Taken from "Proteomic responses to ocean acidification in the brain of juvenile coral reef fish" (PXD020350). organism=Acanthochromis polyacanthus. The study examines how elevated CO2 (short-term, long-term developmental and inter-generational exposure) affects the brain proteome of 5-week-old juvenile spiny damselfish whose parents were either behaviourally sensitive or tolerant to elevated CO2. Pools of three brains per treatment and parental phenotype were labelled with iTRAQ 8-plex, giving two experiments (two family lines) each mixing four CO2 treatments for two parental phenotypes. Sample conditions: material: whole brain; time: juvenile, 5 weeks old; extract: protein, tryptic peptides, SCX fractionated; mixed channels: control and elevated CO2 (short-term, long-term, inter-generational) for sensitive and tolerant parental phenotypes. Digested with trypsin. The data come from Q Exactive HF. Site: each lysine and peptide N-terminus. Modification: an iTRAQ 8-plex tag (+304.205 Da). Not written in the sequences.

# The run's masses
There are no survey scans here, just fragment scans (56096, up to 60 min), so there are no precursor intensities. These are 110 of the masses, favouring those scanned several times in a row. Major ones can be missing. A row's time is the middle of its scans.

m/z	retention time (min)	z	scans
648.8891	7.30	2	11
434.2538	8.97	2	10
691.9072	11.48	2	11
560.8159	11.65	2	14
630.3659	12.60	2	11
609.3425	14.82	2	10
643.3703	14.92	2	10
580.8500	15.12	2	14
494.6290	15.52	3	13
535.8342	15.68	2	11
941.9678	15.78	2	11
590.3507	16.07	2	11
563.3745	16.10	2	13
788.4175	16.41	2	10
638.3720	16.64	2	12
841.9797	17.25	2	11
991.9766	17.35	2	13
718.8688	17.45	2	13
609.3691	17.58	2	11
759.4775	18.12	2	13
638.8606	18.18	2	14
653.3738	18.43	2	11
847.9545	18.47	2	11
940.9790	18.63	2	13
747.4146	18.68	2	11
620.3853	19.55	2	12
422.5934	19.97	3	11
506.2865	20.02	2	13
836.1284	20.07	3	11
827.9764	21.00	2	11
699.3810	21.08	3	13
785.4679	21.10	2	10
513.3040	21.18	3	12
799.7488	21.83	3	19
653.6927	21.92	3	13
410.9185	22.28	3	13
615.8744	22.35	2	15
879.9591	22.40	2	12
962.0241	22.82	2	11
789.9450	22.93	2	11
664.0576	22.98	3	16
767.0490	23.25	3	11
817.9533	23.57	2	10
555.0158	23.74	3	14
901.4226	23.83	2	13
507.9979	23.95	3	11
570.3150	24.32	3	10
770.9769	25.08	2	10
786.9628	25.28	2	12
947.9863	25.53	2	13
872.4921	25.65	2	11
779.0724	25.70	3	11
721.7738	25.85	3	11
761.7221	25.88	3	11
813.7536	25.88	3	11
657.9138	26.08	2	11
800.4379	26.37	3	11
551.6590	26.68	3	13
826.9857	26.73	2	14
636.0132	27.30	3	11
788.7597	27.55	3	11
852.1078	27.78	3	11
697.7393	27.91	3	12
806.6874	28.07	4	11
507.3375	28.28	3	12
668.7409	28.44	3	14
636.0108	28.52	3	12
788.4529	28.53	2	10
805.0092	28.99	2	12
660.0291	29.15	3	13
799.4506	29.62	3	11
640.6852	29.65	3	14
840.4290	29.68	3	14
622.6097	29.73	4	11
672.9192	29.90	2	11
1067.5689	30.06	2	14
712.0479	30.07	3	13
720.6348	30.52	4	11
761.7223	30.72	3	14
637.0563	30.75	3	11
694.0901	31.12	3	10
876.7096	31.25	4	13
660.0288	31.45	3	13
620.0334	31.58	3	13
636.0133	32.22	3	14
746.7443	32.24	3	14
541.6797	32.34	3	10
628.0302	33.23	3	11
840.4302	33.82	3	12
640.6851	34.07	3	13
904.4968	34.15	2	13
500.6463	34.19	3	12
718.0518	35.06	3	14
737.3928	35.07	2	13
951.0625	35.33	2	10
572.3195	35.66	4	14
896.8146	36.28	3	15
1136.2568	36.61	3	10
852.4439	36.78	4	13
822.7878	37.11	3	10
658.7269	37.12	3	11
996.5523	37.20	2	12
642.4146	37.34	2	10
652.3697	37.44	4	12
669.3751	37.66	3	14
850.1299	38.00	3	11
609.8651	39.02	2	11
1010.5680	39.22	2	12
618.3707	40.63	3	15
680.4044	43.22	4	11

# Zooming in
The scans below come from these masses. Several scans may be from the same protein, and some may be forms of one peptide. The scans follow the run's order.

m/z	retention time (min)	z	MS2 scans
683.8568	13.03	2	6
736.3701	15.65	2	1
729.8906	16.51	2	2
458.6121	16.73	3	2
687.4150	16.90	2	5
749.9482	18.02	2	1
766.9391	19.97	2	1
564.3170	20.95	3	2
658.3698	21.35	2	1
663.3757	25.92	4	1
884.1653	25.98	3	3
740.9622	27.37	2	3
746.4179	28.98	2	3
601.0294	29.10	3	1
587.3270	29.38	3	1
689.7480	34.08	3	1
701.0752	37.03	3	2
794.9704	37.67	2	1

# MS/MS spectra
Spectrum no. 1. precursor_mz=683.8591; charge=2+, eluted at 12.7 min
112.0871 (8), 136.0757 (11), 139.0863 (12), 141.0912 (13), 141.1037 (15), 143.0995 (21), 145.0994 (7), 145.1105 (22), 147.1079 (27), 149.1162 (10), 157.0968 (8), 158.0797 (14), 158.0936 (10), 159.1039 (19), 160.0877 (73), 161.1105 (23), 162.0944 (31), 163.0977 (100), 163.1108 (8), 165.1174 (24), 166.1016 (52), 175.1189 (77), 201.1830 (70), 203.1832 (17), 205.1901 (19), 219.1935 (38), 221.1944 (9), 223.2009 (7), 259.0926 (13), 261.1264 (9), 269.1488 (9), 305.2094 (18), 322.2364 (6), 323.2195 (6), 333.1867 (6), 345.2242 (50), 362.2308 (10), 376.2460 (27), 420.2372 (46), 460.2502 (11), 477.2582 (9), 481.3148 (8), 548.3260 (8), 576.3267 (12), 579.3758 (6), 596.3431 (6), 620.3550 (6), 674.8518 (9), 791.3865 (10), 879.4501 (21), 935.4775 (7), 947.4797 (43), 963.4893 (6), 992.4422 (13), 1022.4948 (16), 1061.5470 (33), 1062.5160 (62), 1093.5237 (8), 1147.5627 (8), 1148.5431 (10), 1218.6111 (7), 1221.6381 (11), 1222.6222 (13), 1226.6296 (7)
Fragment matches:
y1 +R 175.1189
y3 +AV 345.2242
y4 +D 460.2502
y7 +TTE 791.3865
y9 +GV 947.4797
b1 +D 420.2372
b2 +G 477.2582
b3 +V 576.3267
b7 1022.4948
b8 +A 1093.5237
y1-NH3 158.0936
a3 548.3260
prec-H2O^2+ 674.8518
imm R-NH3 112.0871
intact tag 305.2094
Suggested sequence: DGVTTEDAVR
Certainty: confident

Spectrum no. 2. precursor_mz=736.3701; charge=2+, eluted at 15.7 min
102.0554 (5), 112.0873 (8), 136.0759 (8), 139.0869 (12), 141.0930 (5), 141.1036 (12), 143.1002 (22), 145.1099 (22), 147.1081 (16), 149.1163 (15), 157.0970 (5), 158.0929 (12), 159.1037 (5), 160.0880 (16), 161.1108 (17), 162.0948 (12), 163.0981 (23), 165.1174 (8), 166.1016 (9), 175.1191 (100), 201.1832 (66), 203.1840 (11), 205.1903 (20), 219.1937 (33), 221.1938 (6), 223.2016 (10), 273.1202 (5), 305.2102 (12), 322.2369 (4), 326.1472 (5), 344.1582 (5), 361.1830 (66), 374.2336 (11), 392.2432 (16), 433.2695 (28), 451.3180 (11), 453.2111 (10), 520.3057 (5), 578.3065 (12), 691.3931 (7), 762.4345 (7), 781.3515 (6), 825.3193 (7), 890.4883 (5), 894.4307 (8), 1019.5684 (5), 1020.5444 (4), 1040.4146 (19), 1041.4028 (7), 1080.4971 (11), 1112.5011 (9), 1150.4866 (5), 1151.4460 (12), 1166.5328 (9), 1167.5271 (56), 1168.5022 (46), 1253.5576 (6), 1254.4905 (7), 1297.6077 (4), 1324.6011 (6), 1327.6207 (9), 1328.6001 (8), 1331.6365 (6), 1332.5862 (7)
Fragment matches:
y1 +R 175.1191
y3 +YD 453.2111
y6 +AQE 781.3515
y7 +L 894.4307
y9 +GE 1080.4971
b1 +S 392.2432
b3 +GE 578.3065
b4 +L 691.3931
b5 +A 762.4345
b6 +Q 890.4883
b9 +EYD 1297.6077
y1-NH3 158.0929
y2-NH3 273.1202
imm E 102.0554
imm R-NH3 112.0873
imm Y 136.0759
intact tag 305.2102
Suggested sequence: SGELAQEYDR
Certainty: confident

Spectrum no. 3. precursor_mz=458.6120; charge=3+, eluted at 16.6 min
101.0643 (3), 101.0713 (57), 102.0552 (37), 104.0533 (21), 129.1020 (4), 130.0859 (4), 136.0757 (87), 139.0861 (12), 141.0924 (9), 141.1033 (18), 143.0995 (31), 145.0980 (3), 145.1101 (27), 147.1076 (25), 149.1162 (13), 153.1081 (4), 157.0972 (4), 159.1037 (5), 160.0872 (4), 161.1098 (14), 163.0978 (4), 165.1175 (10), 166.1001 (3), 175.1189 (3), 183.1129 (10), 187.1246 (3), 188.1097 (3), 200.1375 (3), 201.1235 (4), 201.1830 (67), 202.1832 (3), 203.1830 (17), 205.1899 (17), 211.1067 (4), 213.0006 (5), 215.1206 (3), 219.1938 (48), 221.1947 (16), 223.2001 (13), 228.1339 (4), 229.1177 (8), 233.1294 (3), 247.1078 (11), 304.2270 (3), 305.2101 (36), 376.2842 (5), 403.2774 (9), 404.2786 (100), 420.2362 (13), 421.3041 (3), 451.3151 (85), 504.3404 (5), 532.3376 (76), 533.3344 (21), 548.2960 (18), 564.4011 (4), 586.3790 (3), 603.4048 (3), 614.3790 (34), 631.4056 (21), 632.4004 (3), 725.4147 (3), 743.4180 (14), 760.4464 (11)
Fragment matches:
y1 +K 451.3151
y2 +Y 614.3790
b1 +V 404.2786
b3 +AG 532.3376
b5 +DL 760.4464
a1 376.2842
a3 504.3404
imm Y 136.0757
intact tag 305.2101
Suggested sequence: VAGDLYK
Certainty: leaning

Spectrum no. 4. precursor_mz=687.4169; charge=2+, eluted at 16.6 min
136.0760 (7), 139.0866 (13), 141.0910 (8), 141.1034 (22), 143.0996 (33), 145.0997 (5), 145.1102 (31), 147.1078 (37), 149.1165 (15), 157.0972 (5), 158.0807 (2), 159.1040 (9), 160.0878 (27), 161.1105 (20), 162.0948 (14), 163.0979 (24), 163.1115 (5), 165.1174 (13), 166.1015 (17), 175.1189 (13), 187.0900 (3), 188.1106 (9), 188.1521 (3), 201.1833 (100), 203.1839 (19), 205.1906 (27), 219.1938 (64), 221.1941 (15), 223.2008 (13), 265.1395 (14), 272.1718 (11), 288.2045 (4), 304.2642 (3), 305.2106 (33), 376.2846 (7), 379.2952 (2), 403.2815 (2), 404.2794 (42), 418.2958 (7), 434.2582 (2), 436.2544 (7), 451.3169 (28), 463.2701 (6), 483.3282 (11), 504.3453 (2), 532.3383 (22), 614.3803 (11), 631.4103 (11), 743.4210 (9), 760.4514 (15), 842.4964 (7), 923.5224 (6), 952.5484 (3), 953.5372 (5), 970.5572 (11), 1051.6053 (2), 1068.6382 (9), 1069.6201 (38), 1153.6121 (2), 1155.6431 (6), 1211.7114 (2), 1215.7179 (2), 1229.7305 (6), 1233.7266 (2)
Fragment matches:
y1 +K 451.3169
y2 +Y 614.3803
y4 +DL 842.4964
y6 +AG 970.5572
b1 +V 404.2794
b3 +AG 532.3383
b5 +DL 760.4514
b6 +Y 923.5224
y6-H2O 952.5484
y6-NH3 953.5372
a1 376.2846
a3 504.3453
imm Y 136.0760
intact tag 305.2106
Suggested sequence: VAGDLYK
Certainty: fairly confident

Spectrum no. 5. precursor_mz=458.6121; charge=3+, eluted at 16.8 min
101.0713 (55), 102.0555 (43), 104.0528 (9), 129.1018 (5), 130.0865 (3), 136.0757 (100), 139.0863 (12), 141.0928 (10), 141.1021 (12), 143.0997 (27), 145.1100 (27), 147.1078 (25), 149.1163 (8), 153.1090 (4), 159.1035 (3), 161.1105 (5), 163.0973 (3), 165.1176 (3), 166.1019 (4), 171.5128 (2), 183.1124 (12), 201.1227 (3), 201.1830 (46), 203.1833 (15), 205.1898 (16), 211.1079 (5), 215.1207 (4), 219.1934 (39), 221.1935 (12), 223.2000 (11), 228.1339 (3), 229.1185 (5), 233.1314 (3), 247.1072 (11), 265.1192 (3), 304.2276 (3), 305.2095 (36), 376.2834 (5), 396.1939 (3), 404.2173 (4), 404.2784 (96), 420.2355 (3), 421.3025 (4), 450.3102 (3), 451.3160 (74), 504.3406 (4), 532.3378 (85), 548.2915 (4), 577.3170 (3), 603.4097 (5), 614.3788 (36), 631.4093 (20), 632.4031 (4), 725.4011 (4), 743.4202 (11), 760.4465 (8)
The same neutral mass as scan 4, in a different charge state and at about the same time. Shared peaks include scan 4's b1, b3, b5, y1 and y2.
Fragment matches:
y1 +K 451.3160
y2 +Y 614.3788
b1 +V 404.2784
b3 +AG 532.3378
b5 +DL 760.4465
a1 376.2834
a3 504.3406
internal DL-CO 201.1227
internal DL 229.1185
imm Y 136.0757
intact tag 305.2095
Suggested sequence: VAGDLYK
Certainty: fairly confident

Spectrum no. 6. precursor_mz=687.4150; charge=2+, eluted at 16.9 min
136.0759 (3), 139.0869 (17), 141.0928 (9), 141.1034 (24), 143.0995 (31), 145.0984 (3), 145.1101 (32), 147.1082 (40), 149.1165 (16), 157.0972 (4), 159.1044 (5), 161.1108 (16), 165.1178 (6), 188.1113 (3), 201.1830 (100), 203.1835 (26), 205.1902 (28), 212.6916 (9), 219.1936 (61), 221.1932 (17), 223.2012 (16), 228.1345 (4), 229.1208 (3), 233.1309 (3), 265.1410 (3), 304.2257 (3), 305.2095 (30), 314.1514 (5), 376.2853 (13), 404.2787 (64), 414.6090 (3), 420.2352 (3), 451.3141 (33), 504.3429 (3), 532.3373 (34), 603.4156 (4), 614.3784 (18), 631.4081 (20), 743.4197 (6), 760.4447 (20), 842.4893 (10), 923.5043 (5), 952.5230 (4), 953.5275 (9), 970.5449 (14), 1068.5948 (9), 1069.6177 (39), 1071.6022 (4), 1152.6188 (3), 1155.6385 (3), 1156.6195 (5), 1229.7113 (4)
The same neutral mass as scan 5, in a different charge state and at about the same time. Shared peaks include that scan's b1, b3, b5, y1 and y2.
Fragment matches:
y1 +K 451.3141
y2 +Y 614.3784
y4 +DL 842.4893
y6 +AG 970.5449
b1 +V 404.2787
b3 +AG 532.3373
b5 +DL 760.4447
b6 +Y 923.5043
y6-NH3 953.5275
a1 376.2853
a3 504.3429
imm Y 136.0759
intact tag 305.2095
Suggested sequence: VAGDLYK
Certainty: fairly confident

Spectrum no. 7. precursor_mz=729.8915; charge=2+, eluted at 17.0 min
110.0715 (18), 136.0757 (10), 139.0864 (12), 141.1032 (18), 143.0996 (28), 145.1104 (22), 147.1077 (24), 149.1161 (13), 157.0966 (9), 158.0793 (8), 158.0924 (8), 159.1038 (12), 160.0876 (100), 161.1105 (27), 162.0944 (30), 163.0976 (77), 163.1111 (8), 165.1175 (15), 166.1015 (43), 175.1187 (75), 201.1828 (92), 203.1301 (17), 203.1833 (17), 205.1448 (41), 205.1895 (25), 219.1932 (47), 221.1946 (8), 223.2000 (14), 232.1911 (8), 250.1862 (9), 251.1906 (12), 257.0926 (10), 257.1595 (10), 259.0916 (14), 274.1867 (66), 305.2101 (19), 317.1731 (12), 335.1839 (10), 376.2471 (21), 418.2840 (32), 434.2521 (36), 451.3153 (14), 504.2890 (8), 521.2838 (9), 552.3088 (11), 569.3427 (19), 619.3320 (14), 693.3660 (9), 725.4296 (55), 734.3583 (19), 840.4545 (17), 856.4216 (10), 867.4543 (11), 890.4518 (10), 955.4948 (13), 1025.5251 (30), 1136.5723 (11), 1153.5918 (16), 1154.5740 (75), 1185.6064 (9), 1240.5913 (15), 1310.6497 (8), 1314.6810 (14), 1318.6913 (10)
Fragment matches:
y1 +R 175.1187
y2 +V 274.1867
y7 867.4543
y9 +SA 1025.5251
b1 +E 434.2521
b2 +S 521.2838
b4 +AT 693.3660
b5 +Y 856.4216
b6 +V 955.4948
b8 +TE 1185.6064
y1-NH3 158.0924
y2-NH3 257.1595
imm Y 136.0757
intact tag 305.2101
Suggested sequence: ESATYVTEVR
Certainty: confident

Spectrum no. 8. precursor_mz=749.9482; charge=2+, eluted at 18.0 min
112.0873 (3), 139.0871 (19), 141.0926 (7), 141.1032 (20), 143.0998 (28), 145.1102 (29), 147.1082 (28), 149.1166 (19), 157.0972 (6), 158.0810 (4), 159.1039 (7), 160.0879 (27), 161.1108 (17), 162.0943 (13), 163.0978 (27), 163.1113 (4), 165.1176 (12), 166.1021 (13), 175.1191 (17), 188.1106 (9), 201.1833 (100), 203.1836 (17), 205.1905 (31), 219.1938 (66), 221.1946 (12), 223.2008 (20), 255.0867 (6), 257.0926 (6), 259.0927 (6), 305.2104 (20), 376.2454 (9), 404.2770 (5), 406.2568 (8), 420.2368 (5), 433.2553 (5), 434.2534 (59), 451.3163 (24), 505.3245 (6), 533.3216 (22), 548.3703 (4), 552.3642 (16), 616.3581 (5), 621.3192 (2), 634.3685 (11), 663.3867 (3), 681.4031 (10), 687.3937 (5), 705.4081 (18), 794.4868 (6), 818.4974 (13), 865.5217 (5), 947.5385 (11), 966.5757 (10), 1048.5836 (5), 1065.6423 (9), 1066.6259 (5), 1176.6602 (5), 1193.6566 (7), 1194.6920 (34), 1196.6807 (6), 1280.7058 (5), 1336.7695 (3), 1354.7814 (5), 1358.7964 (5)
Fragment matches:
y1 +K 451.3163
y2 +T 552.3642
y3 +E 681.4031
y4 +I 794.4868
y5 +A 865.5217
y6 +T 966.5757
y7 +V 1065.6423
b1 +E 434.2534
b2 +V 533.3216
b3 +T 634.3685
b4 +A 705.4081
b5 +I 818.4974
b6 +E 947.5385
b7 +T 1048.5836
y3-H2O 663.3867
b3-H2O 616.3581
b4-H2O 687.3937
a1 406.2568
a2 505.3245
intact tag 305.2104
Suggested sequence: EVTAIETK
Certainty: confident

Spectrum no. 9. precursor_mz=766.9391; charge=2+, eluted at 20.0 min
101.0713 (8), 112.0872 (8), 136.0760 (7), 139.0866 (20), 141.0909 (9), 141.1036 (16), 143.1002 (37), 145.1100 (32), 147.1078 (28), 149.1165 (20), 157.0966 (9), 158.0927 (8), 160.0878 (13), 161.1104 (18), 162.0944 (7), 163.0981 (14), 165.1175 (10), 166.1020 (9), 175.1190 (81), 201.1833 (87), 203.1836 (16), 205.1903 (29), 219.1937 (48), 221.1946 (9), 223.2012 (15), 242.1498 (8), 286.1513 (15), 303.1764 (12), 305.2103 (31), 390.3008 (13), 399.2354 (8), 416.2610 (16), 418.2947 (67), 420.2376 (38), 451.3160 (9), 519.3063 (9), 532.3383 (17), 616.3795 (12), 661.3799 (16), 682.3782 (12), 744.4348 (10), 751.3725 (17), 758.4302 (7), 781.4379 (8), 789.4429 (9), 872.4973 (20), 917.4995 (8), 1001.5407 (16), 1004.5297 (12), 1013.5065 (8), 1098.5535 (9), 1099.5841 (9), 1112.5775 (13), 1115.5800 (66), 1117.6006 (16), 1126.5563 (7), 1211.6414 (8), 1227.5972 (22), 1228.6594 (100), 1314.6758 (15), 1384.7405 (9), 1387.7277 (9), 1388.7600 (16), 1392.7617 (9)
Fragment matches:
y1 +R 175.1190
y2 +Q 303.1764
y3 +L 416.2610
y5 +SI 616.3795
y6 +Q 744.4348
y7 +Q 872.4973
y8 +E 1001.5407
y9 +N 1115.5800
b1 +L 418.2947
b2 +N 532.3383
b3 +E 661.3799
b4 +Q 789.4429
b5 +Q 917.4995
b6 +S 1004.5297
b7 +I 1117.6006
y1-NH3 158.0927
y2-NH3 286.1513
y3-NH3 399.2354
y9-NH3 1098.5535
a1 390.3008
prec-NH3^2+ 758.4302
imm Q 101.0713
imm R-NH3 112.0872
intact tag 305.2103
Suggested sequence: LNEQQSILQR
Certainty: confident

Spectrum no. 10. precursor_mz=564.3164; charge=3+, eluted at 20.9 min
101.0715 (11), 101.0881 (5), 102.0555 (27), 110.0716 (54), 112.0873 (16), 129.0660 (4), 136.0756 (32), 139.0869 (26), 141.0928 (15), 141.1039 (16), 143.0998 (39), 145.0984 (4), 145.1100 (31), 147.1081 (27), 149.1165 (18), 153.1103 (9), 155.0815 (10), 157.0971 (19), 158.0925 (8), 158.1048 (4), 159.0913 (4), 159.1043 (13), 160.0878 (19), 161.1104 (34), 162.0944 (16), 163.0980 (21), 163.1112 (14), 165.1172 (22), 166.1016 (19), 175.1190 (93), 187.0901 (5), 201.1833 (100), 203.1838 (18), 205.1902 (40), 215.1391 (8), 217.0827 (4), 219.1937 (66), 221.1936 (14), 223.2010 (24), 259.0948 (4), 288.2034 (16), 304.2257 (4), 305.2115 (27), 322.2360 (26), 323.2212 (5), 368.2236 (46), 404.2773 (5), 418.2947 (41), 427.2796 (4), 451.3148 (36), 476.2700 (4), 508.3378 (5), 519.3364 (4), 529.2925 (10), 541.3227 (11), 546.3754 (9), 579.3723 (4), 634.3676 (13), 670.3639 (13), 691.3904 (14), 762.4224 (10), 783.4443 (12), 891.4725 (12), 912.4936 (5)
Fragment matches:
y1 +R 175.1190
y9^2+ 529.2925
b1 +L 418.2947
b2 +T 519.3364
b3 +D 634.3676
b4 +G 691.3904
b5 +A 762.4224
b6 +E 891.4725
y1-NH3 158.0925
y3-NH3 427.2796
y4-NH3 541.3227
y5-NH3 670.3639
y6-NH3 783.4443
y7-NH3 912.4936
imm E 102.0555
imm R-NH3 112.0873
intact tag 305.2115
Suggested sequence: LTDGAELENLRR
Certainty: confident

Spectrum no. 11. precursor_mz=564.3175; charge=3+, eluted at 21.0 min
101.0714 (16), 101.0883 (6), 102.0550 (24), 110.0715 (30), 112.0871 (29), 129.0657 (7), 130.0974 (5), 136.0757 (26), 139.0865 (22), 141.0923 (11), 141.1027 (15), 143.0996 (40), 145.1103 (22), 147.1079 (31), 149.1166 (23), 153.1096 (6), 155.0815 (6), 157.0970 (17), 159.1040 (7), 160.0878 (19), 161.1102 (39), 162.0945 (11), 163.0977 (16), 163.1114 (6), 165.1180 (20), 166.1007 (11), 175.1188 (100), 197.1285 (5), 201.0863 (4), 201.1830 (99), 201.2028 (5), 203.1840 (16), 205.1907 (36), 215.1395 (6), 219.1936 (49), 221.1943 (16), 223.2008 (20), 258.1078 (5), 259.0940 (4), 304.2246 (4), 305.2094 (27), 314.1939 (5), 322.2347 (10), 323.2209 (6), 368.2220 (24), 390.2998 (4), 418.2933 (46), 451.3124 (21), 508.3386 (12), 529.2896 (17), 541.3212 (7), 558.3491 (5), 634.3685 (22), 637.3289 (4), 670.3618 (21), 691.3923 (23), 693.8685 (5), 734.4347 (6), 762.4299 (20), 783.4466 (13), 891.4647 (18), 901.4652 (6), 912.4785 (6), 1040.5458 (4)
Same precursor as scan 10 and at about the same time. Shared peaks include scan 10's b1, b3, b4, b5, b6, y1 and y9^2+.
Fragment matches:
y1 +R 175.1188
y4 +NLR 558.3491
y9^2+ 529.2896
y11^2+ +TD 637.3289
b1 +L 418.2933
b3 +TD 634.3685
b4 +G 691.3923
b5 +A 762.4299
b6 +E 891.4647
y2-NH3 314.1939
y4-NH3 541.3212
y5-NH3 670.3618
y6-NH3 783.4466
y7-NH3 912.4785
y9-NH3 1040.5458
a1 390.2998
a5 734.4347
internal GAE 258.1078
imm E 102.0550
imm R-NH3 112.0871
Suggested sequence: LTDGAELENLRR
Certainty: confident

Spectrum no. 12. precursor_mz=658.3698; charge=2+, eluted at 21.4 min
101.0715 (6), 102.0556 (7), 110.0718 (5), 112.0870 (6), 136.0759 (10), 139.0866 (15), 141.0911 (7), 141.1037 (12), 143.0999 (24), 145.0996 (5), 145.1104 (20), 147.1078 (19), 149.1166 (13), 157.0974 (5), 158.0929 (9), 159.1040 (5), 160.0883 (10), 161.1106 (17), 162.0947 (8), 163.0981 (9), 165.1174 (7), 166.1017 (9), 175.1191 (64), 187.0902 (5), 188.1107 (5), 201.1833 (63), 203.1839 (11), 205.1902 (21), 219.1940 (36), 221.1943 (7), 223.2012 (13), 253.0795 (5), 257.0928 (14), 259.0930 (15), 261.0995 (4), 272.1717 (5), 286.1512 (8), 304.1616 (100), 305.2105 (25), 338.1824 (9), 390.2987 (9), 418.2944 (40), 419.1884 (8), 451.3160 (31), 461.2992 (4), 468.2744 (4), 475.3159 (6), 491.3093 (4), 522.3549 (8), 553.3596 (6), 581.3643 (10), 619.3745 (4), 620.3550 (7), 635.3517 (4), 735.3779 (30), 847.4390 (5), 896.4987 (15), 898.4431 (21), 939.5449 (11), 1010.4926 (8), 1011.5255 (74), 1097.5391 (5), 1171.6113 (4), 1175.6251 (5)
Fragment matches:
y1 +R 175.1191
y7 735.3779
y8 +Y 898.4431
b1 +L 418.2944
b2 +Y 581.3643
y1-NH3 158.0929
a1 390.2987
a2 553.3596
imm R-NH3 112.0870
imm Y 136.0759
intact tag 305.2105
Suggested sequence: LYPGSVYGR
Certainty: doubtful

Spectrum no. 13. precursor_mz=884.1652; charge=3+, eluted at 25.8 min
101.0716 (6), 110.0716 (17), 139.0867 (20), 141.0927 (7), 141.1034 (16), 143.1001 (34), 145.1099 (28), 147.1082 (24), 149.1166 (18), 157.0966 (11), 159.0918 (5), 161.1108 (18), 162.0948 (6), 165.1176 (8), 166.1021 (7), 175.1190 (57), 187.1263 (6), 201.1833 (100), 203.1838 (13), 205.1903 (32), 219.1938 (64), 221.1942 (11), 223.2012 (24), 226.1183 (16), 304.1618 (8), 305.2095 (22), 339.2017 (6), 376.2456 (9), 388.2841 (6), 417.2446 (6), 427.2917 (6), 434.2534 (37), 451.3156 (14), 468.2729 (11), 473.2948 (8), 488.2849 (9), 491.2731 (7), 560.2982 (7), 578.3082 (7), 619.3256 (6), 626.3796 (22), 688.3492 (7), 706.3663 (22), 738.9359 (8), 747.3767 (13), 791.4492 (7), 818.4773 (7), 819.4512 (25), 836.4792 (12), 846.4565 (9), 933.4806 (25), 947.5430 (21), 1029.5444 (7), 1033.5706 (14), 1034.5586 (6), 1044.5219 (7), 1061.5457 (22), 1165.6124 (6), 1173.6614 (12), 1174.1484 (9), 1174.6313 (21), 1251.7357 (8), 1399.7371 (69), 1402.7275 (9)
Fragment matches:
y1 +R 175.1190
y2 +E 304.1618
y3 +I 417.2446
y4 +A 488.2849
y5 +M 619.3256
y6 +Q 747.3767
y7 +V 846.4565
y8 +S 933.4806
y9 +Q 1061.5457
y10 +I 1174.6313
y12 +PQ 1399.7371
b1 +E 434.2534
b2 +G 491.2731
b3 +S 578.3082
b4 +Q 706.3663
b5 +L 819.4512
b6 +K 1251.7357
b6^2+ 626.3796
b8^2+ +PQ 738.9359
b16^2+ 1174.1484
y9-NH3 1044.5219
b3-H2O 560.2982
b4-H2O 688.3492
internal PQI 339.2017
imm Q 101.0716
Suggested sequence: EGSQLKPQIQSVQMAIER
Certainty: confident

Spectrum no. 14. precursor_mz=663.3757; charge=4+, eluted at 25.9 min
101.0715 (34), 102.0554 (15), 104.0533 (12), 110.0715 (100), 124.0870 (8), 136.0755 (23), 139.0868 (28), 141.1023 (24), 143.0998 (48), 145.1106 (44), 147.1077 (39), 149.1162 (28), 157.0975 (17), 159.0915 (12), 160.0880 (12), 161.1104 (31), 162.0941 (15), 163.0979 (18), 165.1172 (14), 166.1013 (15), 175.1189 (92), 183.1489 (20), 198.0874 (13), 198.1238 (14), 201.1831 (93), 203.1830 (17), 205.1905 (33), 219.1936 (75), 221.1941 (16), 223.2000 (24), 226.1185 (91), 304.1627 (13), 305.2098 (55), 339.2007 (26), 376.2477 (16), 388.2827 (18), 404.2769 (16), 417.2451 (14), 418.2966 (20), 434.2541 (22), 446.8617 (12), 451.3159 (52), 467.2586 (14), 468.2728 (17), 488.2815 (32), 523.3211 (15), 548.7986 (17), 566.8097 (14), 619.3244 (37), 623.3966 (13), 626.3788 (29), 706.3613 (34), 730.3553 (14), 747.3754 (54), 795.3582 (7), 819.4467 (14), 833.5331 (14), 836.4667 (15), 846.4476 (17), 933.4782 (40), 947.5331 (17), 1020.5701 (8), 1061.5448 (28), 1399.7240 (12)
The same neutral mass as scan 13, at another charge and at about the same time. Recurring here: that scan's y3, y4, y5, y6, y7, y8, y9 and y12.
Fragment matches:
y1 +R 175.1189
y2 +E 304.1627
y3 +I 417.2451
y4 +A 488.2815
y5 +M 619.3244
y6 +Q 747.3754
y7 +V 846.4476
y8 +S 933.4782
y9 +Q 1061.5448
y12 +PQI 1399.7240
b1 +E 434.2541
b4 +GSQ 706.3613
b5 +L 819.4467
b6^2+ +K 626.3788
y6-NH3 730.3553
internal PQI 339.2007
internal PQIQ 467.2586
imm Q 101.0715
imm E 102.0554
imm M 104.0533
intact tag 305.2098
Suggested sequence: EGSQLKPQIQSVQMAIER
Certainty: confident

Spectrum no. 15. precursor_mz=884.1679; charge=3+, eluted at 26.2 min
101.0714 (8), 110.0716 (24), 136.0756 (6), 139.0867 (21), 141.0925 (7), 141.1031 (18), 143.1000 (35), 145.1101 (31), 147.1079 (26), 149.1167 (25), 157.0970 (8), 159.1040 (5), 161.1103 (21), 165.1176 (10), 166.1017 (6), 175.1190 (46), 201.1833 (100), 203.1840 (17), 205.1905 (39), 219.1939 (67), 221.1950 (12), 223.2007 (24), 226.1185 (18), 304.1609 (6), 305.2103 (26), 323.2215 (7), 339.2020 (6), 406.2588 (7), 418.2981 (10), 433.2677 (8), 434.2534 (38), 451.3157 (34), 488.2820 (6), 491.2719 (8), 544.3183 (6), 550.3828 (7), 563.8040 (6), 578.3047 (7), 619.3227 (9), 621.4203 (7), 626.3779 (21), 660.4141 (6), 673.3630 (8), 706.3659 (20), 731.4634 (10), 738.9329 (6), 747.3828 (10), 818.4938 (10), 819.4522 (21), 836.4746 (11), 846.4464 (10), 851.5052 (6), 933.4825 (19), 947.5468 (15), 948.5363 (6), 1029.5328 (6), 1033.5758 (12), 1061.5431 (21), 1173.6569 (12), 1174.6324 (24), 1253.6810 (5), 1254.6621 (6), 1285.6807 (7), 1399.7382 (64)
Same precursor as scan 13 and at about the same time. The peaks in common include that scan's y4, y5, y6, y7, y8, y9, y10 and y12.
Fragment matches:
y1 +R 175.1190
y2 +E 304.1609
y4 +AI 488.2820
y5 +M 619.3227
y6 +Q 747.3828
y7 +V 846.4464
y8 +S 933.4825
y9 +Q 1061.5431
y10 +I 1174.6324
y12 +PQ 1399.7382
b1 +E 434.2534
b2 +G 491.2719
b3 +S 578.3047
b4 +Q 706.3659
b5 +L 819.4522
b6^2+ +K 626.3779
b8^2+ +PQ 738.9329
a1 406.2588
internal PQI 339.2020
imm Q 101.0714
intact tag 305.2103
Suggested sequence: EGSQLKPQIQSVQMAIER
Certainty: confident

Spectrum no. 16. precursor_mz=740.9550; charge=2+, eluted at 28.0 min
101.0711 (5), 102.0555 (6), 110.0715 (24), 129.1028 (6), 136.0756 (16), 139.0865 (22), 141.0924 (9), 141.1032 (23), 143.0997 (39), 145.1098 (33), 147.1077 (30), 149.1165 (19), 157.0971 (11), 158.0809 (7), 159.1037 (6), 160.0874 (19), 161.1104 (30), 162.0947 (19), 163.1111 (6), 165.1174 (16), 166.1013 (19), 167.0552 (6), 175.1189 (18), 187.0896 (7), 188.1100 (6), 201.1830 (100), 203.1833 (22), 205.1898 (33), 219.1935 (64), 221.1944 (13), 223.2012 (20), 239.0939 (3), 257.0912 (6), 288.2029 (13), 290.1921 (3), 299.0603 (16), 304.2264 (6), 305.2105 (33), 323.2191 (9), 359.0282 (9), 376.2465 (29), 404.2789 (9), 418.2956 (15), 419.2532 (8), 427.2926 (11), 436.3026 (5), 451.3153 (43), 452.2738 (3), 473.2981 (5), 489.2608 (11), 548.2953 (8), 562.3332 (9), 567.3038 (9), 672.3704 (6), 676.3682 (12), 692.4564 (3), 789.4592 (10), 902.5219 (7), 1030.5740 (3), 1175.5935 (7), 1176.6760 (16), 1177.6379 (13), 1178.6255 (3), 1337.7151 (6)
Fragment matches:
y1 +K 451.3153
y3 +LQ 692.4564
b1 +A 376.2465
b3 +WN 676.3682
b4 +L 789.4592
imm Q 101.0711
intact tag 305.2105
Suggested sequence: AWNLLQK
Certainty: fairly confident

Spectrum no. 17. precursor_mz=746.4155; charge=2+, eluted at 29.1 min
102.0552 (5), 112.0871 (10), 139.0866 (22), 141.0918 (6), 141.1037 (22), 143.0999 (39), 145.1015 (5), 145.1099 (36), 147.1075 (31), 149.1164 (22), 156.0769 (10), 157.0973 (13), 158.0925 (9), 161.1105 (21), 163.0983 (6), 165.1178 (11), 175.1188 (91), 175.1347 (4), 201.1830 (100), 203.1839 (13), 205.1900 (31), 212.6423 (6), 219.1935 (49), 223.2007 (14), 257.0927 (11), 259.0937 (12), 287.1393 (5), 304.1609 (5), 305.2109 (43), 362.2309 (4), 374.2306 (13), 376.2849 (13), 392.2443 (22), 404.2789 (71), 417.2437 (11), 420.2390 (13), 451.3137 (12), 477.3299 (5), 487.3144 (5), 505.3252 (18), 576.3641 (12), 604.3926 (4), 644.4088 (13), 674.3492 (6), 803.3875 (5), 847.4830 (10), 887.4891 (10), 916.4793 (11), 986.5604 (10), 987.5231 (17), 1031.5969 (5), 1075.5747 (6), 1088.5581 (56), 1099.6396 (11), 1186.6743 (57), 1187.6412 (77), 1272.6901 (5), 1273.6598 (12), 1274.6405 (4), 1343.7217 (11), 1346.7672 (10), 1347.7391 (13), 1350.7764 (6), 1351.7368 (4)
Fragment matches:
y1 +R 175.1188
y2 +E 304.1609
y3 +I 417.2437
y5 +QE 674.3492
y6 +E 803.3875
y7 +L 916.4793
y8 +A 987.5231
y9 +T 1088.5581
b1 +V 404.2789
b2 +T 505.3252
b3 +A 576.3641
b7 1075.5747
y1-NH3 158.0925
y2-NH3 287.1393
b2-H2O 487.3144
a1 376.2849
a2 477.3299
imm E 102.0552
imm R-NH3 112.0871
intact tag 305.2109
Suggested sequence: VTALEQEIER
Certainty: confident

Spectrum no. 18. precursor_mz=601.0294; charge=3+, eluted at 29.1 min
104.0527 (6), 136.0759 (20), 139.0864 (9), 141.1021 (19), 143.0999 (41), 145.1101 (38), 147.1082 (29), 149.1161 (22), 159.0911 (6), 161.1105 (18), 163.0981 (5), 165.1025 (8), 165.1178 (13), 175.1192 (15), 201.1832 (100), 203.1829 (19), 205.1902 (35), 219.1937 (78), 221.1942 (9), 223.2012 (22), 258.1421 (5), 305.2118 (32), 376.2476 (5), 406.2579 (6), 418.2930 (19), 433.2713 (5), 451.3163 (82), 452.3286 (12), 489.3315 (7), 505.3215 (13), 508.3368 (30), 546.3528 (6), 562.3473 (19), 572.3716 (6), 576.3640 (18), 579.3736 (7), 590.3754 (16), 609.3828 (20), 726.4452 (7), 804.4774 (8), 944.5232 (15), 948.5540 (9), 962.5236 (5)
Fragment matches:
y1 +K 451.3163
y2 +Q 579.3736
y3 +F 726.4452
b1 +T 406.2579
b2 +V 505.3215
b3 +A 576.3640
b5 +LD 804.4774
y2-NH3 562.3473
b7-H2O 944.5232
intact tag 305.2118
Suggested sequence: TVALDGTLFQK
Certainty: fairly confident

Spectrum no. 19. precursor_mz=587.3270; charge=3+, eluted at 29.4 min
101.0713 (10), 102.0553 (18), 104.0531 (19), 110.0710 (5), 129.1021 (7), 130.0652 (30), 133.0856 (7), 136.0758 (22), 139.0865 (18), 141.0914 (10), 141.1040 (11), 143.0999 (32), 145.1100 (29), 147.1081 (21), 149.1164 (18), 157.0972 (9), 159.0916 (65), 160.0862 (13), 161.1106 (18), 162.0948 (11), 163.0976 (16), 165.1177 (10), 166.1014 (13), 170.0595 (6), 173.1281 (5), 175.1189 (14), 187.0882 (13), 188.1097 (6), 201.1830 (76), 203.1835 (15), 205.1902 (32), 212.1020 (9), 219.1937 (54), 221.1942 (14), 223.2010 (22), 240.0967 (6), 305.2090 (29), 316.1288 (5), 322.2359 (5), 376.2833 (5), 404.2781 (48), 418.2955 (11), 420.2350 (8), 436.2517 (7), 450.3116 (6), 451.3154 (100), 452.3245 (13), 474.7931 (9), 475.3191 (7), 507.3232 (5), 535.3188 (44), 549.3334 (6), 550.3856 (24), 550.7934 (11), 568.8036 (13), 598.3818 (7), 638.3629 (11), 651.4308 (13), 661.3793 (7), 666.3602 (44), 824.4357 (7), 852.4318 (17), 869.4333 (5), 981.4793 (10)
Fragment matches:
y1 +K 451.3154
y2 +V 550.3856
y3 +T 651.4308
b1 +V 404.2781
b2 +M 535.3188
b3 +M 666.3602
b4 +W 852.4318
b5 +E 981.4793
a1 376.2833
a2 507.3232
a3 638.3629
imm Q 101.0713
imm E 102.0553
imm M 104.0531
imm W 159.0916
intact tag 305.2090
Suggested sequence: VMMWEQTVK
Certainty: confident

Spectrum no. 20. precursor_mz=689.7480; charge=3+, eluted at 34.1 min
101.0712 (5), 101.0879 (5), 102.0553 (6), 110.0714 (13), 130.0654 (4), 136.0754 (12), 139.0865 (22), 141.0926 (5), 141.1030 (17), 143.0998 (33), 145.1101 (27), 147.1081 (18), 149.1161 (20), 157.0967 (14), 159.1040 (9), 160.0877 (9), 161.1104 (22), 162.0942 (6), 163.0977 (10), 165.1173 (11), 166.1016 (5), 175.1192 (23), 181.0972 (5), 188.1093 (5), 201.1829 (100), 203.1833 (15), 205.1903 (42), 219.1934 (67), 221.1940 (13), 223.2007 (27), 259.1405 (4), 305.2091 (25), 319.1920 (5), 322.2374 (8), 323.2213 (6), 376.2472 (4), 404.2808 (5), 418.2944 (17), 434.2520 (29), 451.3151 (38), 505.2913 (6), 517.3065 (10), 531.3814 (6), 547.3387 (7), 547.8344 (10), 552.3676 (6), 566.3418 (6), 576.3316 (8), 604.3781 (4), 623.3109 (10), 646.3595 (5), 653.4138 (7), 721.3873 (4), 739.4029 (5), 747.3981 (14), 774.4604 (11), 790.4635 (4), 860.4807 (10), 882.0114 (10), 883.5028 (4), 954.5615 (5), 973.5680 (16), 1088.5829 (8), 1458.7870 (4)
Fragment matches:
y1 +R 175.1192
y4 +LQT 517.3065
y5 +E 646.3595
y6 +T 747.3981
y7 +L 860.4807
y8 +L 973.5680
y9 +D 1088.5829
b1 +E 434.2520
b2 +L 547.3387
b4^2+ +KD 547.8344
b5^2+ +L 604.3781
y2-NH3 259.1405
imm Q 101.0712
imm E 102.0553
Suggested sequence: ELKDLLTELQTR
Certainty: confident

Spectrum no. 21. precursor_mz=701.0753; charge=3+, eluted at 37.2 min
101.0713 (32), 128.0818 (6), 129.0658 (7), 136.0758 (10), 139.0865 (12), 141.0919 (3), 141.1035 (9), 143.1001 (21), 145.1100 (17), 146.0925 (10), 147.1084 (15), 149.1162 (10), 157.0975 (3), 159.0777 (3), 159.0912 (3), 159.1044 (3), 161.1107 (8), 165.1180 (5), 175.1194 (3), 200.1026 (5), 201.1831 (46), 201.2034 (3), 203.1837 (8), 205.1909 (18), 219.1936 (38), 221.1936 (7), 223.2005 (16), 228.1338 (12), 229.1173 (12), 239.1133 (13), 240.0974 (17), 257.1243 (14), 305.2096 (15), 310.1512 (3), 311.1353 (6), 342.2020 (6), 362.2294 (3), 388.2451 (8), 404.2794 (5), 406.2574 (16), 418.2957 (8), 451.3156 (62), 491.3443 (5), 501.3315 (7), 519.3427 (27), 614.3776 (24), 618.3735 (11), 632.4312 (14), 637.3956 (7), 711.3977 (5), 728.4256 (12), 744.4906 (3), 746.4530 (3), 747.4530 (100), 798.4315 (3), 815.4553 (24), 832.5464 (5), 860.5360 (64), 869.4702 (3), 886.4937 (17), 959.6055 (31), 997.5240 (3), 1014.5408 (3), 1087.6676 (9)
Fragment matches:
y1 +K 451.3156
y2 +Y 614.3776
y3 +N 728.4256
y4 +S 815.4553
y5 +A 886.4937
y6 +Q 1014.5408
b1 +T 406.2574
b2 +I 519.3427
b3 +L 632.4312
b4 +D 747.4530
b5 +L 860.5360
b6 +V 959.6055
b7 +Q 1087.6676
y3-NH3 711.3977
y4-NH3 798.4315
y5-NH3 869.4702
y6-NH3 997.5240
b2-H2O 501.3315
a2 491.3443
a5 832.5464
internal AS 159.0777
internal QA 200.1026
internal VQ 228.1338
internal LD 229.1173
internal QQ 257.1243
internal ILD 342.2020
imm Q 101.0713
imm Y 136.0758
intact tag 305.2096
Suggested sequence: TILDLVQQASNYK
Certainty: confident

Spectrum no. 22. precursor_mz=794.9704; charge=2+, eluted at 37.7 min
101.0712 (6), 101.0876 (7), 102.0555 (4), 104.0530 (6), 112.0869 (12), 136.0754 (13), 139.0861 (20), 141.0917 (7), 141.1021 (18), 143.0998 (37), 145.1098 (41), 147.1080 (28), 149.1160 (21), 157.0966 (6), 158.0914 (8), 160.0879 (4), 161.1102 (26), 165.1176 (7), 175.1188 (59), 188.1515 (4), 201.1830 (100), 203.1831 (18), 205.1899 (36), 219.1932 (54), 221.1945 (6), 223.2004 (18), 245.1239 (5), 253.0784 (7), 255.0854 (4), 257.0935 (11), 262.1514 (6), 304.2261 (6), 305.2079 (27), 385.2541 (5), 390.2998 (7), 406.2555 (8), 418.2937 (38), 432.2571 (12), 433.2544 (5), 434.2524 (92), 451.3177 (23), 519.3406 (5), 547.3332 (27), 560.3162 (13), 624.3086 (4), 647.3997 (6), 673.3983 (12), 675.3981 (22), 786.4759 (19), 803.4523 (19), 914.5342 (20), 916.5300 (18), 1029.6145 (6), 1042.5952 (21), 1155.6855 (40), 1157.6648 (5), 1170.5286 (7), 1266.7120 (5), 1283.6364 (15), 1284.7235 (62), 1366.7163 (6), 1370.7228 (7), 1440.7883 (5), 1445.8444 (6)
Fragment matches:
y1 +R 175.1188
y2 +S 262.1514
y4 +AV 432.2571
y5 +Q 560.3162
y6 +L 673.3983
y7 +L 786.4759
y8 +Q 914.5342
y9 +Q 1042.5952
y10 +L 1155.6855
b1 +E 434.2524
b2 +L 547.3332
b3 +Q 675.3981
b4 +Q 803.4523
b5 +L 916.5300
b6 +L 1029.6145
b7 +Q 1157.6648
y1-NH3 158.0914
y2-NH3 245.1239
a1 406.2555
a2 519.3406
a3 647.3997
imm Q 101.0712
imm E 102.0555
imm R-NH3 112.0869
Suggested sequence: ELQQLLQAVSR
Certainty: confident

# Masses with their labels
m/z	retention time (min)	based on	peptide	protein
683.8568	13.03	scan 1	DGVTTEDAVR	Bifunctional coenzyme A synthase (A0A3Q1HWB8)
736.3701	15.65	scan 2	SGELAQEYDR	Structural maintenance of chromosomes protein (A0A3Q1EKP0)
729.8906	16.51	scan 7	ESATYVTEVR	Kinectin 1 (A0A3Q1G0Z5)
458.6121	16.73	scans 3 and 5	VAGDLYK	Kinectin 1 (A0A3Q1G0Z5)
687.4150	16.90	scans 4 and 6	VAGDLYK	Kinectin 1 (A0A3Q1G0Z5)
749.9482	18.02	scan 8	EVTAIETK	Structural maintenance of chromosomes protein (A0A3Q1EKP0)
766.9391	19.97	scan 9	LNEQQSILQR	Structural maintenance of chromosomes protein (A0A3Q1EKP0)
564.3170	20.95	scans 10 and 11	LTDGAELENLRR	Kinectin 1 (A0A3Q1G0Z5)
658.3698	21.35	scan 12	LYPGSVYGR (only a guess)	Structural maintenance of chromosomes protein (A0A3Q1EKP0), if the peptide is right
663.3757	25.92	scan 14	EGSQLKPQIQSVQMAIER	NHP2-like protein 1 (A0A3Q1EE91)
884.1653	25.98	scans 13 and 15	EGSQLKPQIQSVQMAIER	NHP2-like protein 1 (A0A3Q1EE91)
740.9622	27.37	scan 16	AWNLLQK	Bifunctional coenzyme A synthase (A0A3Q1HWB8)
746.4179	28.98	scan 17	VTALEQEIER	Kinectin 1 (A0A3Q1G0Z5)
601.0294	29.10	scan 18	TVALDGTLFQK	Structural maintenance of chromosomes protein (A0A3Q1EKP0)
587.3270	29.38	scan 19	VMMWEQTVK	Structural maintenance of chromosomes protein (A0A3Q1EKP0)
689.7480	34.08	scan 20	ELKDLLTELQTR	Kinectin 1 (A0A3Q1G0Z5)
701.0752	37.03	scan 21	TILDLVQQASNYK	NHP2-like protein 1 (A0A3Q1EE91)
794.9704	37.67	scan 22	ELQQLLQAVSR	Kinectin 1 (A0A3Q1G0Z5)

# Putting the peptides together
- Scans 1 and 16: 2 peptides of Bifunctional coenzyme A synthase (A0A3Q1HWB8). These scans cover residues 499-508 and 543-549 of its 558 residues.
- Scans 2, 8, 9, 18 and 19: 5 peptides of Structural maintenance of chromosomes protein (A0A3Q1EKP0). These scans cover residues 161-170, 638-648, 835-843, 911-918 and 1009-1018 of its 1231 residues. Scan 12 may belong here too.
- Scans 4, 5, 6, 7, 10, 11, 17, 20 and 22: 6 peptides of Kinectin 1 (A0A3Q1G0Z5). These scans cover residues 1108-1129, 1144-1165, 1204-1210 and 1261-1271 of its 1288 residues. Scan 3 may belong here too.
- Scans 13, 14, 15 and 21: 2 peptides of NHP2-like protein 1 (A0A3Q1EE91). These scans cover residues 21-33 and 108-125 of its 128 residues.